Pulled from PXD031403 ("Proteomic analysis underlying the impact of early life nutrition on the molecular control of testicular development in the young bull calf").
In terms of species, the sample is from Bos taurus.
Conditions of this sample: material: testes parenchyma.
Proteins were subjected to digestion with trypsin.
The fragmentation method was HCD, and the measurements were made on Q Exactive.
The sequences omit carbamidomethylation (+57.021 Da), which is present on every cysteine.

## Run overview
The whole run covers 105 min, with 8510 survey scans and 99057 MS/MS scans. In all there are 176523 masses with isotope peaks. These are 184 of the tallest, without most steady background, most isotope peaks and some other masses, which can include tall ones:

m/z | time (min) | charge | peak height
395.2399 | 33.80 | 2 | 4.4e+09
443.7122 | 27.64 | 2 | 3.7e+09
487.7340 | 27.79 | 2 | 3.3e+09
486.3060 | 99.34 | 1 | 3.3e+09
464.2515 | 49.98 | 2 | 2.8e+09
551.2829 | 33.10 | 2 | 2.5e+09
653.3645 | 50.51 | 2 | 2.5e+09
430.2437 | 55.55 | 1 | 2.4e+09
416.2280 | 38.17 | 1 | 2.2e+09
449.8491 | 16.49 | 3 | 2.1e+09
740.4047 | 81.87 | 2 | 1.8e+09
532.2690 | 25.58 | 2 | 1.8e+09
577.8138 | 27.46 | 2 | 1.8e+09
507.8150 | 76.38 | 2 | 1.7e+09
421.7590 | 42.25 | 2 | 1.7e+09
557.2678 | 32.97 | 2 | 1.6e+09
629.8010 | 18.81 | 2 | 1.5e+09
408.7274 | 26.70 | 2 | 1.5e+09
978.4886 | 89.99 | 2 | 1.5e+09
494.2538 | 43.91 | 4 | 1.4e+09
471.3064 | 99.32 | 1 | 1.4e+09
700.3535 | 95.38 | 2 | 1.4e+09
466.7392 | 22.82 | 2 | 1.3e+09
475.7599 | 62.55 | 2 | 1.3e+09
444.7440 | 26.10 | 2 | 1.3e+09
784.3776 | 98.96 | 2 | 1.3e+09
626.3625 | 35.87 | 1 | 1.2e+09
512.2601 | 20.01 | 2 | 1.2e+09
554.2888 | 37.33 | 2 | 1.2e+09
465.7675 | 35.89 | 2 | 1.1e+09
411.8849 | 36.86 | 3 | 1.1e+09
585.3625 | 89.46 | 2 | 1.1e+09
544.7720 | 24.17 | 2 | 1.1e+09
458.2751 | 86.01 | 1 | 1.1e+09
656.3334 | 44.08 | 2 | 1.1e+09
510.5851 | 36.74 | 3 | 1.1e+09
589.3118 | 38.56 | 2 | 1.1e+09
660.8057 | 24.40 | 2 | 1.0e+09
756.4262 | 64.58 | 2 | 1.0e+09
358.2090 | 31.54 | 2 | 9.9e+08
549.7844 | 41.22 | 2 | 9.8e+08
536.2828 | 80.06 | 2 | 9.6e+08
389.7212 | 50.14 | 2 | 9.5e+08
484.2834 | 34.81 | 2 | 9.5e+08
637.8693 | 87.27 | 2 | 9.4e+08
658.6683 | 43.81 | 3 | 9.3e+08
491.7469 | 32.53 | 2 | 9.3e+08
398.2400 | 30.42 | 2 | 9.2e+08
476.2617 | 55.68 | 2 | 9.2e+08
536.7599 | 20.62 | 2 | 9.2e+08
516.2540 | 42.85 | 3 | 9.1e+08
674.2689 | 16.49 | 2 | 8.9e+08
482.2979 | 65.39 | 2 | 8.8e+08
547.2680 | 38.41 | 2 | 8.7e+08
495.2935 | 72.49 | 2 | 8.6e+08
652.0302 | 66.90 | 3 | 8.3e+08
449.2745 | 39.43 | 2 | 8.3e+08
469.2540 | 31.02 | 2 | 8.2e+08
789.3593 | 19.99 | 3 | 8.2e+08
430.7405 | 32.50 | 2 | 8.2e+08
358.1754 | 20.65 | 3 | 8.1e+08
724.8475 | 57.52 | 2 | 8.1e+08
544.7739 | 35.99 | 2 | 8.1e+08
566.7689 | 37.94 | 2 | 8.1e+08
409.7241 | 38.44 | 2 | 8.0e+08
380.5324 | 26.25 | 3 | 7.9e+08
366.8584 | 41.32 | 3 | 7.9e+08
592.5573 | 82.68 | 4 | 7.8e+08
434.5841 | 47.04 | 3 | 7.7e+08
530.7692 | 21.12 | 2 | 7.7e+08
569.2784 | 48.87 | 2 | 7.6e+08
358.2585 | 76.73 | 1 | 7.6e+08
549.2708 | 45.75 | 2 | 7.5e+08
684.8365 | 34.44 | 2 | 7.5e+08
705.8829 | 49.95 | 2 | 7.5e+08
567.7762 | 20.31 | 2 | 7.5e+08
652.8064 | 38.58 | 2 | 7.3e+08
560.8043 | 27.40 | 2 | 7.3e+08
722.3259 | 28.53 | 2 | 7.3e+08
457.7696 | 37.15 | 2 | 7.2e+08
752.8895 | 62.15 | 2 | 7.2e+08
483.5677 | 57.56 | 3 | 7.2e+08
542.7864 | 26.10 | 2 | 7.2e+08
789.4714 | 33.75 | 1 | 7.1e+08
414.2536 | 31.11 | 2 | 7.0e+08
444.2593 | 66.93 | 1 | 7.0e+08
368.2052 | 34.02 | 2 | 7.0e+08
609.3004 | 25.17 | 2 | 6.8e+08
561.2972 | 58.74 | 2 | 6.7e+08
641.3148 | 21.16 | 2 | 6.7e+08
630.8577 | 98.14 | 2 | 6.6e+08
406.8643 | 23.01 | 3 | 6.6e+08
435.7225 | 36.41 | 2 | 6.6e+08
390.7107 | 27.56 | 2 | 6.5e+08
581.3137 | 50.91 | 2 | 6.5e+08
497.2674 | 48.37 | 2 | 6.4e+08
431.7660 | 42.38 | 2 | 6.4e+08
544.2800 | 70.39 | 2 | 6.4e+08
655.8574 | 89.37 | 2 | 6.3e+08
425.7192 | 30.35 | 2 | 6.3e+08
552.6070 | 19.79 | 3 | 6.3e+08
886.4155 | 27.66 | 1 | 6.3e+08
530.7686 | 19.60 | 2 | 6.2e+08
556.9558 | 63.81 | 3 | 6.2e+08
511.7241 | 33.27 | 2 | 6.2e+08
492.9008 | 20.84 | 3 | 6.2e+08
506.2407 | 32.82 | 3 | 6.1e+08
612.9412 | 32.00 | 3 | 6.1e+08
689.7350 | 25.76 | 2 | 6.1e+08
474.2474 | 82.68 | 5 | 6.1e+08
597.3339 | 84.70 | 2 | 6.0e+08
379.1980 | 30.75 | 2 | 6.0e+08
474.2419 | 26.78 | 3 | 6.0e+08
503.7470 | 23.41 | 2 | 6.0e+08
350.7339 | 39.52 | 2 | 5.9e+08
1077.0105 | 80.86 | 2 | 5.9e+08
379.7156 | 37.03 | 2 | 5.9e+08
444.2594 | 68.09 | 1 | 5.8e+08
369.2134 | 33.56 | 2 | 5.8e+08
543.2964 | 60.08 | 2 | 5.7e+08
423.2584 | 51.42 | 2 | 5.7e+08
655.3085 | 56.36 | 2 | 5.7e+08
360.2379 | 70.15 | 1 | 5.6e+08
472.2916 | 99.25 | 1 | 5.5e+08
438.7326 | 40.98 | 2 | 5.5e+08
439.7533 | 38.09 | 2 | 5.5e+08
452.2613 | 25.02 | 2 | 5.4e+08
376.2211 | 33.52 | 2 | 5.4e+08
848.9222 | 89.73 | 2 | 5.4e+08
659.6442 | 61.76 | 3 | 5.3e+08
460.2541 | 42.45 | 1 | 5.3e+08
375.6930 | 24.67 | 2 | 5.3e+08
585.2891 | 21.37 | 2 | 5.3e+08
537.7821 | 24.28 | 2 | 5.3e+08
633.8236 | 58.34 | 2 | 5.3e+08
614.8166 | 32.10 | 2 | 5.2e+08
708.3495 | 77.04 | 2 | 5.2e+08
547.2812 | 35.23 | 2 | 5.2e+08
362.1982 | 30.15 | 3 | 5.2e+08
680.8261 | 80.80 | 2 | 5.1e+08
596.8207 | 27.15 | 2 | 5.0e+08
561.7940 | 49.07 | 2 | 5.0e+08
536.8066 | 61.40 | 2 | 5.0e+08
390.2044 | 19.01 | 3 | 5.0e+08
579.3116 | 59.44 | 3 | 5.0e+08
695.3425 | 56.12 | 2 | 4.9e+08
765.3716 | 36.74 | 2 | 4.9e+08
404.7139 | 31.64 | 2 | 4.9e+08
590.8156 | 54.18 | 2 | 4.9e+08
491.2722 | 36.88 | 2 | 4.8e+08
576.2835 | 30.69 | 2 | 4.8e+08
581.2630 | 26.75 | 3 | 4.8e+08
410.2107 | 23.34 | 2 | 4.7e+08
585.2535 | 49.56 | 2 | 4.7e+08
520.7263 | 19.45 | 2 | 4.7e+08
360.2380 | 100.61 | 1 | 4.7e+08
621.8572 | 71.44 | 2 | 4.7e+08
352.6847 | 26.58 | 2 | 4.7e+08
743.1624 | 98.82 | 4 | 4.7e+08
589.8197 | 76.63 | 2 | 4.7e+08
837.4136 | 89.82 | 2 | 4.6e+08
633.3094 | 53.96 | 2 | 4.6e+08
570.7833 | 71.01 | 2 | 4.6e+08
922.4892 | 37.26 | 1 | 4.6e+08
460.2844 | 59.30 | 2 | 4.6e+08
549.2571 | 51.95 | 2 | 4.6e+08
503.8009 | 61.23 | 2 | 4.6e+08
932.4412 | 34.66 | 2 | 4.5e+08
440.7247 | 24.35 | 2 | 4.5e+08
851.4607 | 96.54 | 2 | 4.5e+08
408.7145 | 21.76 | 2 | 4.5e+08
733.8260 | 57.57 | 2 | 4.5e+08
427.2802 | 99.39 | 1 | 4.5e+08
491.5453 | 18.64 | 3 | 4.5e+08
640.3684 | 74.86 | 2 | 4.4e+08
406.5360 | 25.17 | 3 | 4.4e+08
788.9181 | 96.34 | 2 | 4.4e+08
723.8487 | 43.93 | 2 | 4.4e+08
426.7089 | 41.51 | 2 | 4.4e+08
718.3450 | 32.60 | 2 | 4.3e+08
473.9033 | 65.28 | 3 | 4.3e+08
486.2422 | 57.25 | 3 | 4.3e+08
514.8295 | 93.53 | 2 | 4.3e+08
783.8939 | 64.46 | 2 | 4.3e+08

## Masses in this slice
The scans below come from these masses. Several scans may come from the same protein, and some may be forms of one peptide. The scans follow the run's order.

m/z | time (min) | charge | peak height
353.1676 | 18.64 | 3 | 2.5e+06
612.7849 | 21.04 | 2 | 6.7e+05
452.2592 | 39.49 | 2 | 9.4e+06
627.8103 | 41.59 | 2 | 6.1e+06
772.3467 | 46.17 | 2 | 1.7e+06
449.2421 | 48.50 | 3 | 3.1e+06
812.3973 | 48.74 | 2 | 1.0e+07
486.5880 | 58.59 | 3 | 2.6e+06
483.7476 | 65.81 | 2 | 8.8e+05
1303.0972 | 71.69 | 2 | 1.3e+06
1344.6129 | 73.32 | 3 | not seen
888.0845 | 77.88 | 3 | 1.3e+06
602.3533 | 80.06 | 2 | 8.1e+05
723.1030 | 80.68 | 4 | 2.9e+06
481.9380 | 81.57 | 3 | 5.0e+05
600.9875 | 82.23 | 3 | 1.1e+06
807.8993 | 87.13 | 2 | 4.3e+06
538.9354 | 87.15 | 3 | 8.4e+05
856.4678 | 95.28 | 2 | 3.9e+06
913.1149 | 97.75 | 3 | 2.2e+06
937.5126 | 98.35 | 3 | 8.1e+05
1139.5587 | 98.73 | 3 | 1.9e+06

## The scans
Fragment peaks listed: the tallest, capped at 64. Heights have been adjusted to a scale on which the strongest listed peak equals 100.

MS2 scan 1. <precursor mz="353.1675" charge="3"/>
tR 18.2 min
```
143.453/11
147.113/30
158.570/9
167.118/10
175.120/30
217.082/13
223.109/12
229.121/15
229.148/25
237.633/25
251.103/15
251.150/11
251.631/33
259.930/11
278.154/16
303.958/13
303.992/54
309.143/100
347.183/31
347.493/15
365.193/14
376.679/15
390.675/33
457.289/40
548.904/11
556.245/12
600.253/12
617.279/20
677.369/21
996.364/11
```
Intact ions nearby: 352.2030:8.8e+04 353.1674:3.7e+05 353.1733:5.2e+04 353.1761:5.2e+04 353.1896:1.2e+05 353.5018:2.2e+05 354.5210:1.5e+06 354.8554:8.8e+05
Call: HLNHDYMK [0.99]
Protein: Niban apoptosis regulator 1 (NIBAN1, F1N2F1)
Identified fragments:
ion	m/z
y1	147.113
b2	251.150
b4²⁺	251.631
y2	278.154
b5²⁺	309.143
b3-H2O	347.183
prec-NH3³⁺	347.493
b3	365.193
b6²⁺	390.675
y4	556.245
b5-NH3	600.253
b5	617.279

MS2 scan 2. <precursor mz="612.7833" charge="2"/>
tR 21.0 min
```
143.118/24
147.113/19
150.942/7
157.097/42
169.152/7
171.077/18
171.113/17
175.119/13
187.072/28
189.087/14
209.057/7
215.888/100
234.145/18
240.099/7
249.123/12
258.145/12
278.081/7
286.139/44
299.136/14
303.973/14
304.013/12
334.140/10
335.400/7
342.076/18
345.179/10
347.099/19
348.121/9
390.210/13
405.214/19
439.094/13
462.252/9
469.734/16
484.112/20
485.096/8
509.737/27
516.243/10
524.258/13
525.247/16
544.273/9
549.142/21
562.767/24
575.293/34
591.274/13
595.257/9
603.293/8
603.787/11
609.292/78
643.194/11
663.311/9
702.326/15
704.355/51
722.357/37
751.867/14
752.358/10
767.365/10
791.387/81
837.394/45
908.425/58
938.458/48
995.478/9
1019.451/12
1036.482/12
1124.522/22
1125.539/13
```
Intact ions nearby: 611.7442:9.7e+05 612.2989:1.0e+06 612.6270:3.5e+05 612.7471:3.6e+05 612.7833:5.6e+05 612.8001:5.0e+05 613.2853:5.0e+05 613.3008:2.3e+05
Call: STQADFGQSQR [0.99]
Protein: Inverted formin-2 (INF2, A0AAA9SIE1)
Identified fragments:
ion	m/z
b2-H2O	171.077
y1	175.119
b2	189.087
b3-H2O	299.136
int. ADF	334.140
y3	390.210
y9-H2O²⁺	509.737
y5	575.293
prec-H2O²⁺	603.787
y6-H2O	704.355
y6	722.357
y7	837.394
y8	908.425
y9-NH3	1019.451
y9	1036.482

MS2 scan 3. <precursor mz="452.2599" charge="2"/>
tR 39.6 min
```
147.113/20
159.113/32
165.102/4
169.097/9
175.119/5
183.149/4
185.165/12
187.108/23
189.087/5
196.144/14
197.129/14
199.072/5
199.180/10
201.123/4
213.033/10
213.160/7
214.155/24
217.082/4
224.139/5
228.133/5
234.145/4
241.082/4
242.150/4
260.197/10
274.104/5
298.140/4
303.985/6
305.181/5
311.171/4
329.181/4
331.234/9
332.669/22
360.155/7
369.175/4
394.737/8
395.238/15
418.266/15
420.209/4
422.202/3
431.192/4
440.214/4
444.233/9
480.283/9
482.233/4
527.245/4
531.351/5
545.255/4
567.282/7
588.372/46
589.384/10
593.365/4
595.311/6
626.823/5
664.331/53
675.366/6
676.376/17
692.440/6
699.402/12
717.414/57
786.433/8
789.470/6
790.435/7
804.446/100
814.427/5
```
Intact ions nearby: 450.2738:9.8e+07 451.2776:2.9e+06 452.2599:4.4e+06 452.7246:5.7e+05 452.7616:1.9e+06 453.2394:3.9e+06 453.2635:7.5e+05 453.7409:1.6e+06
Call: VSEGLSALK [0.99]
Protein: Niban apoptosis regulator 1 (NIBAN1, F1N2F1)
Identified fragments:
ion	m/z
y1	147.113
a2	159.113
b2-H2O	169.097
b2	187.108
int. SE-CO	189.087
int. SE-H2O	199.072
y4-NH3²⁺	201.123
int. SE	217.082
y2	260.197
int. SEG	274.104
b3-H2O	298.140
int. GLSA	329.181
y3	331.234
y4	418.266
y5	531.351
y6	588.372
y7-H2O	699.402
y7	717.414
y8-H2O	786.433
y8	804.446

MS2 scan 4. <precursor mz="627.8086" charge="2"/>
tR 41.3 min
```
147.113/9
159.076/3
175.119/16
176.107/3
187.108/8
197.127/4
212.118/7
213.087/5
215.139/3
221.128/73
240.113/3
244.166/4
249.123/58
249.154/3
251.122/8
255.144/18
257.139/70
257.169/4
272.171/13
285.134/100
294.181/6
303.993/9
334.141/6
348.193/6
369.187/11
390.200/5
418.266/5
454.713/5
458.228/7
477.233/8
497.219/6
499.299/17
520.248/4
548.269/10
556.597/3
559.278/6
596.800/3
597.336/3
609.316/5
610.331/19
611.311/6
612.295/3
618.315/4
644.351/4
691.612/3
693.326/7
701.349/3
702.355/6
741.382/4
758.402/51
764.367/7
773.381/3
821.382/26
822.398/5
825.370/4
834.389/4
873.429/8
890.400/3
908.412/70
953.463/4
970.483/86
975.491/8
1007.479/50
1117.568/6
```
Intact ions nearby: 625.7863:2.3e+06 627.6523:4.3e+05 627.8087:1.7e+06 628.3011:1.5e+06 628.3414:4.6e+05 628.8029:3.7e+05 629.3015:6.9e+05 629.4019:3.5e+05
Call: HFPDPIASNEK [0.99]
Protein: Niban apoptosis regulator 1 (NIBAN1, F1N2F1)
Identified fragments:
ion	m/z
y1	147.113
int. AS	159.076
int. PD	213.087
a2	257.139
b2	285.134
y3	390.200
y4	477.233
b4	497.219
y5	548.269
y10²⁺	559.278
int. PIASNE	612.295
y7-NH3	741.382
y7	758.402
y8	873.429
y9-NH3	953.463
y9	970.483
y10	1117.568
Probably co-isolated: TFVSGACDASIK/2 at m/z 628.30, with b2 249.123, b3 348.193, y4 418.266, y6 693.326, y8 821.382, y9 908.412, y10 1007.479

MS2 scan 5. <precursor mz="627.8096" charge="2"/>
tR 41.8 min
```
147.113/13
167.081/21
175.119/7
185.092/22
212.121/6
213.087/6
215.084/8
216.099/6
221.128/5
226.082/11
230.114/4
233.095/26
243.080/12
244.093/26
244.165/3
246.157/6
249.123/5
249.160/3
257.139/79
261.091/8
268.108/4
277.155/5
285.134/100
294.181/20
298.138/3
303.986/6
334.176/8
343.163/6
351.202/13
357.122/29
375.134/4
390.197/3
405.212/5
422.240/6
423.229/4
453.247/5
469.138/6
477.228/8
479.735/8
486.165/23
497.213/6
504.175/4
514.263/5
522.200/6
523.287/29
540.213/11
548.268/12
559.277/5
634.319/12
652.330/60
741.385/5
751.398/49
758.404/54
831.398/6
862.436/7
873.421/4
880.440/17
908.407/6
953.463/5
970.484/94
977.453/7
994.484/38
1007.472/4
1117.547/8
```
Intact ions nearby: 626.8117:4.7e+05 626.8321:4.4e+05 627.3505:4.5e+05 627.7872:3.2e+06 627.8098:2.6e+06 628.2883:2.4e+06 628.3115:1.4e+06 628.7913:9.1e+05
The same precursor as scan 4. The peaks in common include scan 4's y3, y4, y5, y7, y8, y9, y10 and y10²⁺.
Call: HFPDPIASNEK [0.99]
Protein: Niban apoptosis regulator 1 (NIBAN1, F1N2F1)
Identified fragments:
ion	m/z
y1	147.113
a2	257.139
b2	285.134
y3	390.197
y4	477.228
b4	497.213
y5	548.268
y10²⁺	559.277
y7-NH3	741.385
y7	758.404
y8	873.421
y9-NH3	953.463
y9	970.484
y10	1117.547
Probably co-isolated: EMNEVETQFK/2 at m/z 627.79, with b2 261.091, y2 294.181, b3 375.134, y3 422.240, b4 504.175, y4 523.287, y5 652.330, y6 751.398, y7 880.440, y8 994.484

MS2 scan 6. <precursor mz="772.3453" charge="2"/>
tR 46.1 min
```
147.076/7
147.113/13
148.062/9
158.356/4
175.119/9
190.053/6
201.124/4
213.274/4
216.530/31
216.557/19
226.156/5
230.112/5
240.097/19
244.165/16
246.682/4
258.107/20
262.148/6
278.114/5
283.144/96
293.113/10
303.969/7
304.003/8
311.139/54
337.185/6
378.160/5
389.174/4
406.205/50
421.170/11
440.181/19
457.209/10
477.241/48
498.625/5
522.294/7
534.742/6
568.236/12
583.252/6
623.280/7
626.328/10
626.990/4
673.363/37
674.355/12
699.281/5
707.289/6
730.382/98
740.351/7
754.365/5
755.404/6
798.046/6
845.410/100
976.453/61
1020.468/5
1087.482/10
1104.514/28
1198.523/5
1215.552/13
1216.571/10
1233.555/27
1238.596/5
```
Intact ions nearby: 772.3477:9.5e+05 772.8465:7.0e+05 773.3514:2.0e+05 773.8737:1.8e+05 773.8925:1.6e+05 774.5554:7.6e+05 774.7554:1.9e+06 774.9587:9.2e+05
Call: FYEQMN[+0.9840]GPVAGSSR [0.99]
Protein: Elongation factor 1-delta (EEF1D, A5D989)
Identified fragments:
ion	m/z
y1	175.119
int. EQ-CO	230.112
int. EQ-H2O	240.097
int. EQ	258.107
y2	262.148
a2	283.144
int. YE	293.113
b2	311.139
y7²⁺	337.185
y4-NH3	389.174
y4	406.205
int. YEQ	421.170
b3	440.181
y5	477.241
b4	568.236
y7	673.363
b5	699.281
y8	730.382
y9	845.410
y10	976.453
y11-NH3	1087.482
y11	1104.514
y12-H2O	1215.552
y12	1233.555

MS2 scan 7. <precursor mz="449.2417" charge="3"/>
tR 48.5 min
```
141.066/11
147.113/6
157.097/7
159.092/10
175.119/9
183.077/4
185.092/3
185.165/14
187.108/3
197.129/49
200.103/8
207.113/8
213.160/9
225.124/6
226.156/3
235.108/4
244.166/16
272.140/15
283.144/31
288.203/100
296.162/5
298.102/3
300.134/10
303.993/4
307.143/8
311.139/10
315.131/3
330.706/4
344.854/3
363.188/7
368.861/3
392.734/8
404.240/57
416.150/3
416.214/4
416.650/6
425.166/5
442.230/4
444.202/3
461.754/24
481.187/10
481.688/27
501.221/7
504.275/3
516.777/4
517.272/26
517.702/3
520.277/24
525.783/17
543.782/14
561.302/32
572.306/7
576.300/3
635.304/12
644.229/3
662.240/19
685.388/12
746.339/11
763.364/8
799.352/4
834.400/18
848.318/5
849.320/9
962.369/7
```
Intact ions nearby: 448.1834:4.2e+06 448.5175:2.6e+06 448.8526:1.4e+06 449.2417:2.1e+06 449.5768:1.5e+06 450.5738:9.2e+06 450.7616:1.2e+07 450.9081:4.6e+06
Call: no peptide assigned

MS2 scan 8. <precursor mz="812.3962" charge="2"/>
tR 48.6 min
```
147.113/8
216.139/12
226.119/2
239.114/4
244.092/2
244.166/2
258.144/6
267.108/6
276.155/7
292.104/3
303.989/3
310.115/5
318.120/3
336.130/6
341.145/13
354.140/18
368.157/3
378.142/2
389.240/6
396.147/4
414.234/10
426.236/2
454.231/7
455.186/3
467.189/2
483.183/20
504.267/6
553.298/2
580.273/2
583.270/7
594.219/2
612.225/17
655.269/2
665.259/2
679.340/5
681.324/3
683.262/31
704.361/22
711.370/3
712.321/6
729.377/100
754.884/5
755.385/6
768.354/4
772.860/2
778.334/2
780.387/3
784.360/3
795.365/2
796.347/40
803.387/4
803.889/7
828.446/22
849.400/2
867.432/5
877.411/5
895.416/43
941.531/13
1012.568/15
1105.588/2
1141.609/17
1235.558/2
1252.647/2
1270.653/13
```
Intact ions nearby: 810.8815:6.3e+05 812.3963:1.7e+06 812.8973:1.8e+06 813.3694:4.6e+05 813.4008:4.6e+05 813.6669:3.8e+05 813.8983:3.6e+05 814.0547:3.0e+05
Call: DTHEEALVPQDIEK [0.99]
Protein: Niban apoptosis regulator 1 (NIBAN1, F1N2F1)
Identified fragments:
ion	m/z
y1	147.113
int. PQ	226.119
int. TH	239.114
int. QD	244.092
y2-H2O	258.144
int. HE	267.108
y2	276.155
b3-H2O	336.130
int. PQD	341.145
b3	354.140
int. THE	368.157
y3	389.240
int. PQDI	454.231
a4	455.186
int. HEEA	467.189
b4	483.183
y4	504.267
int. PQDIE	583.270
b5-H2O	594.219
b5	612.225
a6	655.269
b6-H2O	665.259
b6	683.262
y12²⁺	704.361
y6-H2O	711.370
y6	729.377
y13²⁺	754.884
y13²⁺ 13C	755.385
a7	768.354
b7-H2O	778.334
b7	796.347
prec-H2O²⁺	803.387
prec-NH3²⁺	803.889
y7	828.446
b8-H2O	877.411
b8	895.416
y8	941.531
y9	1012.568
y10	1141.609
b11	1235.558
y11-H2O	1252.647
y11	1270.653

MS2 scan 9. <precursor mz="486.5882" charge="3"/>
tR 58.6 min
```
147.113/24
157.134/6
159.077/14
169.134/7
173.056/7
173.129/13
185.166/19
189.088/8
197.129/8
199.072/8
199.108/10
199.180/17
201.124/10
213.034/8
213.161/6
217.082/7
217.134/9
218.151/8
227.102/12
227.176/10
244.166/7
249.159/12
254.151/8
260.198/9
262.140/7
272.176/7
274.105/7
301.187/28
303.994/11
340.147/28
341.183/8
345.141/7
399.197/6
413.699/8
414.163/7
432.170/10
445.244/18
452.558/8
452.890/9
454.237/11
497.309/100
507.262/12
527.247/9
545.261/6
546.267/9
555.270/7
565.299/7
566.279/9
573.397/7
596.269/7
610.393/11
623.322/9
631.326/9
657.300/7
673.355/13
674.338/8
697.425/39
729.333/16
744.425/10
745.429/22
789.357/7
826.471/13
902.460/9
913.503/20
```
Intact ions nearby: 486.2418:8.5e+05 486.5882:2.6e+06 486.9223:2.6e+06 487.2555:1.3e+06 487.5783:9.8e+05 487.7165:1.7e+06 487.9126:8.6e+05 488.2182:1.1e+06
Call: SAADSISESIPVGPK [0.99]
Protein: Ubiquitin carboxyl-terminal hydrolase (USP5, F1N3P2)
Identified fragments:
ion	m/z
y1	147.113
b2	159.077
y2	244.166
y5²⁺	249.159
int. PVG	254.151
int. ADS	274.105
y3	301.187
b4	345.141
b5-H2O	414.163
b5	432.170
y5	497.309
b6-H2O	527.247
b6	545.261
y6	610.393
y7	697.425
y8	826.471
y9	913.503

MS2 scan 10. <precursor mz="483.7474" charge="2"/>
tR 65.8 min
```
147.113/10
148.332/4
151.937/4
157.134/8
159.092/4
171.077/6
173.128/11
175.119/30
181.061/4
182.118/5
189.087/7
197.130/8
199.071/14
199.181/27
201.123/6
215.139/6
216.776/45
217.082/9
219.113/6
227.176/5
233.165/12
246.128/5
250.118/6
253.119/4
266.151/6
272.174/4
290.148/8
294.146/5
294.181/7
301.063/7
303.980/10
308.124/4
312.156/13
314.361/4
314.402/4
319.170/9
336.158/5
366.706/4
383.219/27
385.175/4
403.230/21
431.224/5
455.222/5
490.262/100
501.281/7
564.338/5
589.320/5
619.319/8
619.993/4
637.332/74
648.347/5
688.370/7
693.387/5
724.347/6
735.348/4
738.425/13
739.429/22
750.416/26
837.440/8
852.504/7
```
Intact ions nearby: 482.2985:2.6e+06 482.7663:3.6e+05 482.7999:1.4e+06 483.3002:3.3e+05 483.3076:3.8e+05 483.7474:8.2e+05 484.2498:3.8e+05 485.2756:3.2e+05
Call: ESLFSLDR [0.99]
Protein: 4a-hydroxytetrahydrobiopterin dehydratase (TXNDC15, A0A3Q1NK96)
Identified fragments:
ion	m/z
int. SL-CO	173.128
y1	175.119
a2	189.087
b2-H2O	199.071
int. SL	201.123
b2	217.082
y2	290.148
b3-H2O	312.156
y5²⁺	319.170
y6-H2O²⁺	366.706
y3	403.230
y4	490.262
y5-H2O	619.319
y5	637.332
y6	750.416
y7	837.440

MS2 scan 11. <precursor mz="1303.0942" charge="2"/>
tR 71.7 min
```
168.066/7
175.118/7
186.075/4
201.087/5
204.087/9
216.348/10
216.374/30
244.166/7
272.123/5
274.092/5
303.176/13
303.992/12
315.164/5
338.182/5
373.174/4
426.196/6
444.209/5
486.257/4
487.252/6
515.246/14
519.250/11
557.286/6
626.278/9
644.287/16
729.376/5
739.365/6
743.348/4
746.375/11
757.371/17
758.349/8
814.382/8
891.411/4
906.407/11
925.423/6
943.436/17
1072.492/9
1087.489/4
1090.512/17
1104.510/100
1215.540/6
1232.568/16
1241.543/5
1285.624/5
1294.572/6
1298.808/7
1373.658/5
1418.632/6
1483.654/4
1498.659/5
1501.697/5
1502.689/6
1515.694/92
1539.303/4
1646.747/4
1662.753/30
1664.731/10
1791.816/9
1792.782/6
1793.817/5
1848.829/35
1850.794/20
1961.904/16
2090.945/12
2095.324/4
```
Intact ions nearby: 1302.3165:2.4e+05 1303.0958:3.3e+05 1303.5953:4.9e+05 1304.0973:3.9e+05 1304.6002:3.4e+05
Call: AEASGVELGEFPDAQPTCGGLSEGAR [0.99]
Protein: Niban apoptosis regulator 1 (NIBAN1, F1N2F1)
Identified fragments:
ion	m/z
y1	175.118
b2	201.087
b3	272.123
y3	303.176
int. ASGV	315.164
int. SGVE	373.174
a6	487.252
b6	515.246
y5	519.250
b7-H2O	626.278
b7	644.287
a8	729.376
b8-H2O	739.365
y8	746.375
b8	757.371
y15²⁺	758.349
b9	814.382
y9	906.407
b10-H2O	925.423
b10	943.436
b11-H2O	1072.492
y11-NH3	1087.489
b11	1090.512
y11	1104.510
y12-NH3	1215.540
y12	1232.568
prec-NH3²⁺	1294.572
y14	1418.632
b15-H2O	1483.654
y15-NH3	1498.659
b15	1501.697
b15 13C	1502.689
y15	1515.694
y16	1662.753
y17	1791.816
y18	1848.829
y19	1961.904
y20	2090.945

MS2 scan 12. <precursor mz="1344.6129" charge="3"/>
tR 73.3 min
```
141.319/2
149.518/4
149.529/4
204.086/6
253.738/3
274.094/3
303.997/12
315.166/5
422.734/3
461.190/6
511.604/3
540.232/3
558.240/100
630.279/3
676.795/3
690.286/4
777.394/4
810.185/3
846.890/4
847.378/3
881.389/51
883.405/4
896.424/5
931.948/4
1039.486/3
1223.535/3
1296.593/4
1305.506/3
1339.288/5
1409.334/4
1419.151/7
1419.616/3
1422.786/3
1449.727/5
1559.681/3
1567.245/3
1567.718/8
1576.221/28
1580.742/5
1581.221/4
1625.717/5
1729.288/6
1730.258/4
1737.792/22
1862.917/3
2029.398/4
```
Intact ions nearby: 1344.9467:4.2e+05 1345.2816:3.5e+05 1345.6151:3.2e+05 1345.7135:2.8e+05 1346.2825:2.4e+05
Call: KADPVHECQWVVENVANTDTLDTQREDPPEPPSEE [0.90]
Protein: Niban apoptosis regulator 1 (NIBAN1, F1N2F1)
Identified fragments:
ion	m/z
b3	315.166
y4	461.190
y5-H2O	540.232
y5	558.240
b7	777.394
b14²⁺	846.890
y8	881.389
b15²⁺	896.424
b16²⁺	931.948
b18²⁺	1039.486
b27-H2O²⁺	1567.245
b27-NH3²⁺	1567.718
b27²⁺	1576.221
y14	1625.717
b30-NH3²⁺	1729.288
b30²⁺	1737.792
b16	1862.917

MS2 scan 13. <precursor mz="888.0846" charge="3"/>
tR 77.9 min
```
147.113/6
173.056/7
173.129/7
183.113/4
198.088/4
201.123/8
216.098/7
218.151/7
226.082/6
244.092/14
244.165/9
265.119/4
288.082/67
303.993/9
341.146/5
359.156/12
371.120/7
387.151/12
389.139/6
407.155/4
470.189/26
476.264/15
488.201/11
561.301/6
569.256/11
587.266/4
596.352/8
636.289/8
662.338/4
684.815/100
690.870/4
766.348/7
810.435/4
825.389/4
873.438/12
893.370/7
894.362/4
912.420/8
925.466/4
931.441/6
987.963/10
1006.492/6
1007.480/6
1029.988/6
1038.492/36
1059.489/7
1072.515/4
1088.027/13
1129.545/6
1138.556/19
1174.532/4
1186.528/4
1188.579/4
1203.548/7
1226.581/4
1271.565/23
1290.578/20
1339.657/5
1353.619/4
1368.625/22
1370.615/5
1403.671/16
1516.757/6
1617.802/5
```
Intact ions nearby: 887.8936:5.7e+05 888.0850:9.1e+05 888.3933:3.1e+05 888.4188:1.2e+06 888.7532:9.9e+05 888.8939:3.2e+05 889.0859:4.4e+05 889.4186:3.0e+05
Call: DGDVTVTNDGATILSMM[+15.9949]DVDHQIAK [0.95]
Protein: T-complex protein 1 subunit epsilon (CCT5, F1MWD3)
Identified fragments:
ion	m/z
y1	147.113
b2	173.056
int. TN-H2O	198.088
y2-NH3	201.123
int. TN	216.098
y2	218.151
b3	288.082
a4	359.156
b4	387.151
b5-H2O	470.189
b5	488.201
b6-H2O	569.256
b6	587.266
y5	596.352
y7	810.435
y16²⁺	873.438
y8	925.466
y18²⁺	987.963
y19-CH4SO²⁺	1006.492
y19-NH3²⁺	1029.988
y19²⁺	1038.492
y9	1072.515
y20²⁺	1088.027
y21-H2O²⁺	1129.545
y21²⁺	1138.556
y10-NH3	1186.528
y10	1203.548
y11-CH4SO	1226.581
y11	1290.578
y12	1403.671
y13	1516.757
y14	1617.802
Probably co-isolated: ENYPPDFSYADFGPR/2 at m/z 887.89, with b2 244.092, b3 407.155, y4 476.264, y7 825.389, y8 912.420, y9 1059.489, y11 1271.565, y12 1368.625

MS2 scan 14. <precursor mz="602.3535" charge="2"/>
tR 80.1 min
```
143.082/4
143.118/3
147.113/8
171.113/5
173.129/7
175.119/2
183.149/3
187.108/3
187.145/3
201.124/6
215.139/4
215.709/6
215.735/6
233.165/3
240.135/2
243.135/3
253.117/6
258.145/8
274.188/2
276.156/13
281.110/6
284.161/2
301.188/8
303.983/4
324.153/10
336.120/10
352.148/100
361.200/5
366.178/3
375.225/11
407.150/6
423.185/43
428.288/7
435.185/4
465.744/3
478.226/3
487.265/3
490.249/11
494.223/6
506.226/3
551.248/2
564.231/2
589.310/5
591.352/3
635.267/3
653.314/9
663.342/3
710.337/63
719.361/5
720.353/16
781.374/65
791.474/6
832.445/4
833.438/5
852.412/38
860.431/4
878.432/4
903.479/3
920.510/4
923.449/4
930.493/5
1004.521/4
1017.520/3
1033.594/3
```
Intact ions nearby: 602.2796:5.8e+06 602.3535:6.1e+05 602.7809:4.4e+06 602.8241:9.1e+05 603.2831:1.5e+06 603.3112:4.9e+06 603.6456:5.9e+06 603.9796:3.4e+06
Call: VALESLYPLAK [0.90]
Protein: Hypermethylated in cancer 1 protein (HIC1, F1ML16)
Identified fragments:
ion	m/z
a2	143.118
y1	147.113
b2	171.113
y2-NH3	201.124
y4	428.288
y5	591.352
y7	791.474
y8-NH3	903.479
y8	920.510
y9	1033.594
Probably co-isolated: VEHPSLQSPIMVEWR/3 at m/z 603.31, with y1 175.119, y2 361.200, b3 366.178, y4 589.310, y5 720.353, y6 833.438, y7 930.493, y8 1017.520

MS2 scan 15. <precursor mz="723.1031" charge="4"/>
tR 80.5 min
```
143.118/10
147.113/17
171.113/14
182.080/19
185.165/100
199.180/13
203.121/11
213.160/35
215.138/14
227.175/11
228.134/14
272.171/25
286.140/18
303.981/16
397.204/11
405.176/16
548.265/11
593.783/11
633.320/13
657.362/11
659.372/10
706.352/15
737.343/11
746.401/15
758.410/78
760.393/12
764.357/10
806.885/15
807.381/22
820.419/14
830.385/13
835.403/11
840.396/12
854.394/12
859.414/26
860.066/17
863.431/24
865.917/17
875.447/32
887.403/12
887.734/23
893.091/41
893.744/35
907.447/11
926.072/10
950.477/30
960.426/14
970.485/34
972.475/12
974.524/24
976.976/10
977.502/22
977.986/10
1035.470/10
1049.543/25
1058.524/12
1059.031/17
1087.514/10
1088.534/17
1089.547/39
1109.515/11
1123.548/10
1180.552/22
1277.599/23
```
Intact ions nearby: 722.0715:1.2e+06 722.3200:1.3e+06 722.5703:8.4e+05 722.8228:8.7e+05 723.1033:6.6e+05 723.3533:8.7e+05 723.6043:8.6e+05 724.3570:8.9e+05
Relative to scan 5, the neutral mass is about 1634.78 Da heavier. Shared peaks include scan 5's y1, y5, y7 and y9.
Call: VLTSEDEYNLLSDRHFPDPIASNEK [0.99]
Protein: Niban apoptosis regulator 1 (NIBAN1, F1N2F1)
Identified fragments:
ion	m/z
y1	147.113
a2	185.165
b2	213.160
y5	548.265
y7	758.410
y14²⁺	806.885
y14²⁺ 13C	807.381
y21³⁺	830.385
y22³⁺	859.414
y15²⁺	863.431
y23³⁺	893.091
y9	970.485
y17²⁺	976.976
y18²⁺	1058.524
y18²⁺ 13C	1059.031
y20²⁺	1180.552

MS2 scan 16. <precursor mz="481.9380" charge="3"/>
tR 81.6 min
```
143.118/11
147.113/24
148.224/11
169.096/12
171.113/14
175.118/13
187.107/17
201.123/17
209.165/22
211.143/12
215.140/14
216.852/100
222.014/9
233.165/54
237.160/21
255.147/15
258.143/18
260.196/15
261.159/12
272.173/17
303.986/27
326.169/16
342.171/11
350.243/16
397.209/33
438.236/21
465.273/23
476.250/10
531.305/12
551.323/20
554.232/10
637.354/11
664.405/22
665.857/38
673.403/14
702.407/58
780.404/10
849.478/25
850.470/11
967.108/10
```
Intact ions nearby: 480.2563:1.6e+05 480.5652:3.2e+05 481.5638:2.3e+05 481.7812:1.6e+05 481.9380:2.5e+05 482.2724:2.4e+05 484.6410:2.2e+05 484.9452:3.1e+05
Call: LGPDHFLLLYQK [0.99]
Protein: phosphatidylinositol-4,5-bisphosphate 3-kinase (PIK3CG, A0ABI0NMT8)
Identified fragments:
ion	m/z
a2	143.118
y1	147.113
b2	171.113
y2-NH3	258.143
y3	438.236
y8²⁺	531.305
y4	551.323
y10²⁺	637.354
y5	664.405
y11²⁺	665.857
b7	780.404

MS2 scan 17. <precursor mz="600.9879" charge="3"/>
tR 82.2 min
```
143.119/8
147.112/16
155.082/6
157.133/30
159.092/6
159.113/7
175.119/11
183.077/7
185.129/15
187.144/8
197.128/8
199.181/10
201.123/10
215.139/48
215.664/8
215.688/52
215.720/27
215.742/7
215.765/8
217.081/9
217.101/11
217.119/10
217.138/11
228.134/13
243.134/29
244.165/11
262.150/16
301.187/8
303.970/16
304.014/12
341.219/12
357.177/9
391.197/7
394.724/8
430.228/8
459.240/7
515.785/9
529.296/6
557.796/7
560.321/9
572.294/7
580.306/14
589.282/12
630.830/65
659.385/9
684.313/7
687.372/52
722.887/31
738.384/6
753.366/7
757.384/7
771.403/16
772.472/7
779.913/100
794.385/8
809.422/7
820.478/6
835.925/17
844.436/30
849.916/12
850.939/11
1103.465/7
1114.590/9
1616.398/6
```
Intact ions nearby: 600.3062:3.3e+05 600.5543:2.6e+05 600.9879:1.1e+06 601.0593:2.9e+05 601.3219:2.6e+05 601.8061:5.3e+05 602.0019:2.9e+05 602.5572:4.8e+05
Call: LENALTELEQLRESR [0.99]
Protein: Nucleoprotein TPR (TPR, A0AAA9T4R9)
Identified fragments:
ion	m/z
int. AL-CO	157.133
y1	175.119
int. AL	185.129
a2	215.139
int. ES	217.081
b2	243.134
y2	262.150
b3	357.177
y3	391.197
y6²⁺	394.724
y7²⁺	459.240
y8²⁺	515.785
y9²⁺	580.306
y10²⁺	630.830
y11²⁺	687.372
y12²⁺	722.887
y13²⁺	779.913
y14-NH3²⁺	835.925
y14²⁺	844.436

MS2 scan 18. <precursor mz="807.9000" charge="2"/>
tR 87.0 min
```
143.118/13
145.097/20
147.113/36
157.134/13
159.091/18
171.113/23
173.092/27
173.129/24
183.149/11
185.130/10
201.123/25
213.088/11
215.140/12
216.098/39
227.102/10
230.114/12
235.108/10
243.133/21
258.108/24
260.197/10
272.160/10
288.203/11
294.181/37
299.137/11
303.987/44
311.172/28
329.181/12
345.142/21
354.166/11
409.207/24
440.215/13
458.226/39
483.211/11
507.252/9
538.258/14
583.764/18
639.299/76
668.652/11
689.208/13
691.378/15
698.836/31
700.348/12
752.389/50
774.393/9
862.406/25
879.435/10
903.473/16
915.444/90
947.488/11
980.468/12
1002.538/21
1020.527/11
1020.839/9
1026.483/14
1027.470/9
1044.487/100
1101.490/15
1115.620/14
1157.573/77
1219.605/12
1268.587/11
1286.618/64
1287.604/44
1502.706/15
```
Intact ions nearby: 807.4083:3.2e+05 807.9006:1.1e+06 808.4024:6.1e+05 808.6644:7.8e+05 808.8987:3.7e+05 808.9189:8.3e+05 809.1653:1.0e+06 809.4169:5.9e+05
Call: LSQELEYITEDFK [0.99]
Protein: Nucleoprotein TPR (TPR, A0AAA9T4R9)
Identified fragments:
ion	m/z
y1	147.113
a2	173.129
b2	201.123
int. IT	215.140
int. SQ	216.098
int. QE-CO	230.114
int. EL	243.133
int. QE	258.108
y2	294.181
b3-H2O	311.172
b3	329.181
int. SQE	345.142
y3	409.207
b4-H2O	440.215
b4	458.226
y4	538.258
y5	639.299
y11-H2O²⁺	698.836
b6	700.348
y6	752.389
y7	915.444
y8-H2O	1026.483
y8-NH3	1027.470
y8	1044.487
y9	1157.573
y10	1286.618

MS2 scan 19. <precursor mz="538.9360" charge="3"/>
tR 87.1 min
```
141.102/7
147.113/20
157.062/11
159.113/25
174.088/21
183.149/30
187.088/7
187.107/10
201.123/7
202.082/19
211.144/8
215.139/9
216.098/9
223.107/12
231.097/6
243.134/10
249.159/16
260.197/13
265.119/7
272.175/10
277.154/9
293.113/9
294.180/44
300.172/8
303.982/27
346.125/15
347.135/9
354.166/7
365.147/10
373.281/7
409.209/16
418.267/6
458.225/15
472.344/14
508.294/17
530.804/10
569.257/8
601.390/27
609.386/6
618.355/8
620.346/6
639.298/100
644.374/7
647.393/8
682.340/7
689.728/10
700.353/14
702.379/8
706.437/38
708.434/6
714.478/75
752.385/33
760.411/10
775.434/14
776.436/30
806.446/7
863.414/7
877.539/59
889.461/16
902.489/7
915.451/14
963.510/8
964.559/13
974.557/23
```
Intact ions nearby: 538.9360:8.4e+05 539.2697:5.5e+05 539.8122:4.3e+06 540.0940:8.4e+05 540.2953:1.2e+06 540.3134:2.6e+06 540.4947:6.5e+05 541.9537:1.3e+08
The same neutral mass as scan 18, at another charge and at about the same time. Recurring here: that scan's b4, b6, y1, y2, y3, y5, y6 and y7.
Call: LSQELEYITEDFK [0.99]
Protein: Nucleoprotein TPR (TPR, A0AAA9T4R9)
Identified fragments:
ion	m/z
y1	147.113
b2	201.123
y2-NH3	277.154
y2	294.180
int. TED	346.125
y3	409.209
b4	458.225
y5	639.298
b6-H2O	682.340
b6	700.353
y6	752.385
b7	863.414
y7	915.451
Probably co-isolated: NSYLEVLLK/2 at m/z 539.81, with b2 202.082, y2 260.197, b3 365.147, y3 373.281, y5 601.390, y6 714.478, y7 877.539

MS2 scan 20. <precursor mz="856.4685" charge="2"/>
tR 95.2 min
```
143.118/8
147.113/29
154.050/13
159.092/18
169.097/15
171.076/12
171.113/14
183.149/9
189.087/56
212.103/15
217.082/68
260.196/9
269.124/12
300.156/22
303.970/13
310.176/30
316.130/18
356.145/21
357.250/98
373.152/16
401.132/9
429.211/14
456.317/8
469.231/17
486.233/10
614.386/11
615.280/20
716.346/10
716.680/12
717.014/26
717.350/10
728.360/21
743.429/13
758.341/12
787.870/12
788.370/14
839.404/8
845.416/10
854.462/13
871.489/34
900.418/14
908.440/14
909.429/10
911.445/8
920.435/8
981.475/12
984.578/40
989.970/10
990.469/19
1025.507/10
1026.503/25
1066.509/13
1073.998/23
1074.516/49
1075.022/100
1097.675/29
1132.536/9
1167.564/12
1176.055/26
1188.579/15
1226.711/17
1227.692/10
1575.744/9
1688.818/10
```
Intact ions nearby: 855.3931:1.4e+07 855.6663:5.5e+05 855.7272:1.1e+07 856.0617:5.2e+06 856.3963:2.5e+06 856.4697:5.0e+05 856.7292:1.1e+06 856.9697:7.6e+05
Call: IGEWELIQESAVPLK [0.99]
Protein: Ubiquitin carboxyl-terminal hydrolase (USP5, F1N3P2)
Identified fragments:
ion	m/z
a2	143.118
y1	147.113
Imm-W	159.092
b2	171.113
y2	260.196
b3	300.156
y3	357.250
int. GEW	373.152
int. WEL	429.211
y4	456.317
b4	486.233
y6	614.386
b5	615.280
b6	728.360
y7	743.429
y8-NH3	854.462
y8	871.489
y9	984.578
b10-H2O	1167.564
y11	1226.711

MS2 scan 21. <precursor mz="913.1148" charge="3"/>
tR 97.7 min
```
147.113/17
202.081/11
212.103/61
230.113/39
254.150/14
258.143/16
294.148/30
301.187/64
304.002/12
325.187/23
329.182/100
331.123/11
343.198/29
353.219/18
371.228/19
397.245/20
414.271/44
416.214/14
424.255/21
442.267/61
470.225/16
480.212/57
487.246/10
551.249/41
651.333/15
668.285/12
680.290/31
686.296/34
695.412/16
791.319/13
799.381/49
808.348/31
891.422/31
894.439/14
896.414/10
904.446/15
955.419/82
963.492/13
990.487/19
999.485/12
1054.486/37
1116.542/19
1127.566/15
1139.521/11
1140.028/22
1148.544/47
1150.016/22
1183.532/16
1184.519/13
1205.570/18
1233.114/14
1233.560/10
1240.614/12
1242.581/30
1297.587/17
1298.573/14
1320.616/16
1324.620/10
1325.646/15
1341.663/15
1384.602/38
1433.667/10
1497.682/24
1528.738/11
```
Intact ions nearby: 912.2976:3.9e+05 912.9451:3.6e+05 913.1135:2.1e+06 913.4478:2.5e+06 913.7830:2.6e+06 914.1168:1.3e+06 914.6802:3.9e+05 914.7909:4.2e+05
Call: ASAVLPGVSESEILSNEVFQEAGEM[+15.9949]K [0.99]
Protein: Niban apoptosis regulator 1 (NIBAN1, F1N2F1)
Identified fragments:
ion	m/z
y1	147.113
int. SN	202.081
b3	230.113
int. PGV	254.150
int. SAV	258.143
y2	294.148
a4	301.187
b4	329.182
int. SNE	331.123
int. SAVL	371.228
a5	414.271
y4-CH4SO	416.214
b5-H2O	424.255
b5	442.267
int. PGVSE	470.225
y4	480.212
y5	551.249
y6	680.290
b8	695.412
y7-NH3	791.319
y7	808.348
y8-CH4SO	891.422
y8	955.419
y9-CH4SO	990.487
y9	1054.486
y21-CH4SO²⁺	1116.542
b12	1127.566
y21-H2O²⁺	1139.521
y21-NH3²⁺	1140.028
y21²⁺	1148.544
y10	1183.532
y11	1297.587
y12	1384.602
y13	1497.682

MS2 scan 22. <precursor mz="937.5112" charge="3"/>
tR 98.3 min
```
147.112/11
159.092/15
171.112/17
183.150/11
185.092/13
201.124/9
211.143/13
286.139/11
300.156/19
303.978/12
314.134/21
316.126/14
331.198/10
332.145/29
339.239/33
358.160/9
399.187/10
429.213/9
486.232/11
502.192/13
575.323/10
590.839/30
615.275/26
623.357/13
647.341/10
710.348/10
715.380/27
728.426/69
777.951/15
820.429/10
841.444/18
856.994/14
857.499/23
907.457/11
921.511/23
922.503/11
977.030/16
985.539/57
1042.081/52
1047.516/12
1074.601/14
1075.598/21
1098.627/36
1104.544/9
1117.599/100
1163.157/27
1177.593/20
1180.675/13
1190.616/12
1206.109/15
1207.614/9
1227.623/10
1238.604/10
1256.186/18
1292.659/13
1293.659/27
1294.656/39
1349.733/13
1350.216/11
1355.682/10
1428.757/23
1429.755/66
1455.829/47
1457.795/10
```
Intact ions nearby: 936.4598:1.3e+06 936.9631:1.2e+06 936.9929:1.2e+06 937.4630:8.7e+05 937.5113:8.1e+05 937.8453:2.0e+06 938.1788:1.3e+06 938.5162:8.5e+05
Compared with scan 20, the neutral mass is about 1098.59 Da heavier. Recurring here: scan 20's b2, b3, b4 and b5. Moved by the same mass: that scan's y3 to 1455.829 (y14 here).
Call: IGEWELIQESAVPLKPLSGPGYTGIR [0.99]
Protein: Ubiquitin carboxyl-terminal hydrolase (USP5, F1N3P2)
Identified fragments:
ion	m/z
Imm-W	159.092
b2	171.112
int. PL-CO	183.150
int. LS	201.124
int. PL	211.143
b3	300.156
int. PLK	339.239
int. WEL	429.213
b4	486.232
int. GEWE	502.192
b5	615.275
y12²⁺	623.357
b6-H2O	710.348
y14²⁺	728.426
y15²⁺	777.951
y8	820.429
b7	841.444
y17²⁺	856.994
y17²⁺ 13C	857.499
y9	907.457
y18²⁺	921.511
y19-NH3²⁺	977.030
y19²⁺	985.539
y20²⁺	1042.081
y21²⁺	1098.627
y11	1117.599
y22²⁺	1163.157
b11-H2O	1238.604
y23²⁺	1256.186
b12	1355.682
y14	1455.829

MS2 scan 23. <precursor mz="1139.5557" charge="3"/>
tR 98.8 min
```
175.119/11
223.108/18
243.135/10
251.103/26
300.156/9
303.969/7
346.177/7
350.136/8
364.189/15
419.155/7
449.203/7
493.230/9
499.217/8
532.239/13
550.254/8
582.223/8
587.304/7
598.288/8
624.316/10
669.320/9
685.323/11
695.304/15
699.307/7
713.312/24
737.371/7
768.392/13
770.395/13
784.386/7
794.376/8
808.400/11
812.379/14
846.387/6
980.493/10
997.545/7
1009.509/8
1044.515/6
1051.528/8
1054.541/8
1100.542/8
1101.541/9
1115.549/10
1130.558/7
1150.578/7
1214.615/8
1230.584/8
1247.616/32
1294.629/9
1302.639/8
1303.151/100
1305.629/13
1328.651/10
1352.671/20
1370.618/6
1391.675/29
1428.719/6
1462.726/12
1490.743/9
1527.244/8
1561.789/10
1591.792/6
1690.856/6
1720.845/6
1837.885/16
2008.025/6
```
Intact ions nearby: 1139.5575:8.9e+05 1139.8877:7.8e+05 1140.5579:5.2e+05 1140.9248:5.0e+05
Call: unknown

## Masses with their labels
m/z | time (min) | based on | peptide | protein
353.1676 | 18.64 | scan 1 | HLNHDYMK | NIBAN1
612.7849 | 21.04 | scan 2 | STQADFGQSQR | INF2
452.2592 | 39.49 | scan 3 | VSEGLSALK | NIBAN1
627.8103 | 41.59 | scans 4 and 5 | HFPDPIASNEK | NIBAN1
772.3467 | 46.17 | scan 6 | FYEQMN[+0.9840]GPVAGSSR | EEF1D
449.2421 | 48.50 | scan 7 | no label | -
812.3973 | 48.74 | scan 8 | DTHEEALVPQDIEK | NIBAN1
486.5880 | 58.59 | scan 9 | SAADSISESIPVGPK | USP5
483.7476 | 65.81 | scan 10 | ESLFSLDR | TXNDC15
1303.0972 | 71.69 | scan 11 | AEASGVELGEFPDAQPTCGGLSEGAR | NIBAN1
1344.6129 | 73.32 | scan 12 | KADPVHECQWVVENVANTDTLDTQREDPPEPPSEE | NIBAN1
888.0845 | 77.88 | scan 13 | DGDVTVTNDGATILSMM[+15.9949]DVDHQIAK | CCT5
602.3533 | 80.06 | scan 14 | VALESLYPLAK | HIC1
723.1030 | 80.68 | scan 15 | VLTSEDEYNLLSDRHFPDPIASNEK | NIBAN1
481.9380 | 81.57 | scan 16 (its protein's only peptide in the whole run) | LGPDHFLLLYQK | PIK3CG (rests on one peptide)
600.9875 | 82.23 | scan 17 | LENALTELEQLRESR | TPR
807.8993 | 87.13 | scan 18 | LSQELEYITEDFK | TPR
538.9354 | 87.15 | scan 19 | LSQELEYITEDFK | TPR
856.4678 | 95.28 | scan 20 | IGEWELIQESAVPLK | USP5
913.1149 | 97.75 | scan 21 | ASAVLPGVSESEILSNEVFQEAGEM[+15.9949]K | NIBAN1
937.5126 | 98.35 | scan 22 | IGEWELIQESAVPLKPLSGPGYTGIR | USP5
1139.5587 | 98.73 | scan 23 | no label | -

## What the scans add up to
- Scans 1, 3, 4, 5, 8, 11, 12, 15 and 21: 8 peptides of Niban apoptosis regulator 1 (NIBAN1, F1N2F1). These scans cover residues 230-254, 302-309, 392-400, 706-731, 839-852, 891-916 and 1004-1038 of its 1038 residues.
- Scans 9, 20 and 22: 3 peptides of Ubiquitin carboxyl-terminal hydrolase (USP5, F1N3P2). These scans cover residues 304-329 and 779-793 of its 858 residues.
- Scans 17, 18 and 19: 2 peptides of Nucleoprotein TPR (TPR, A0AAA9T4R9). These scans cover residues 210-222 and 659-673 of its 2436 residues.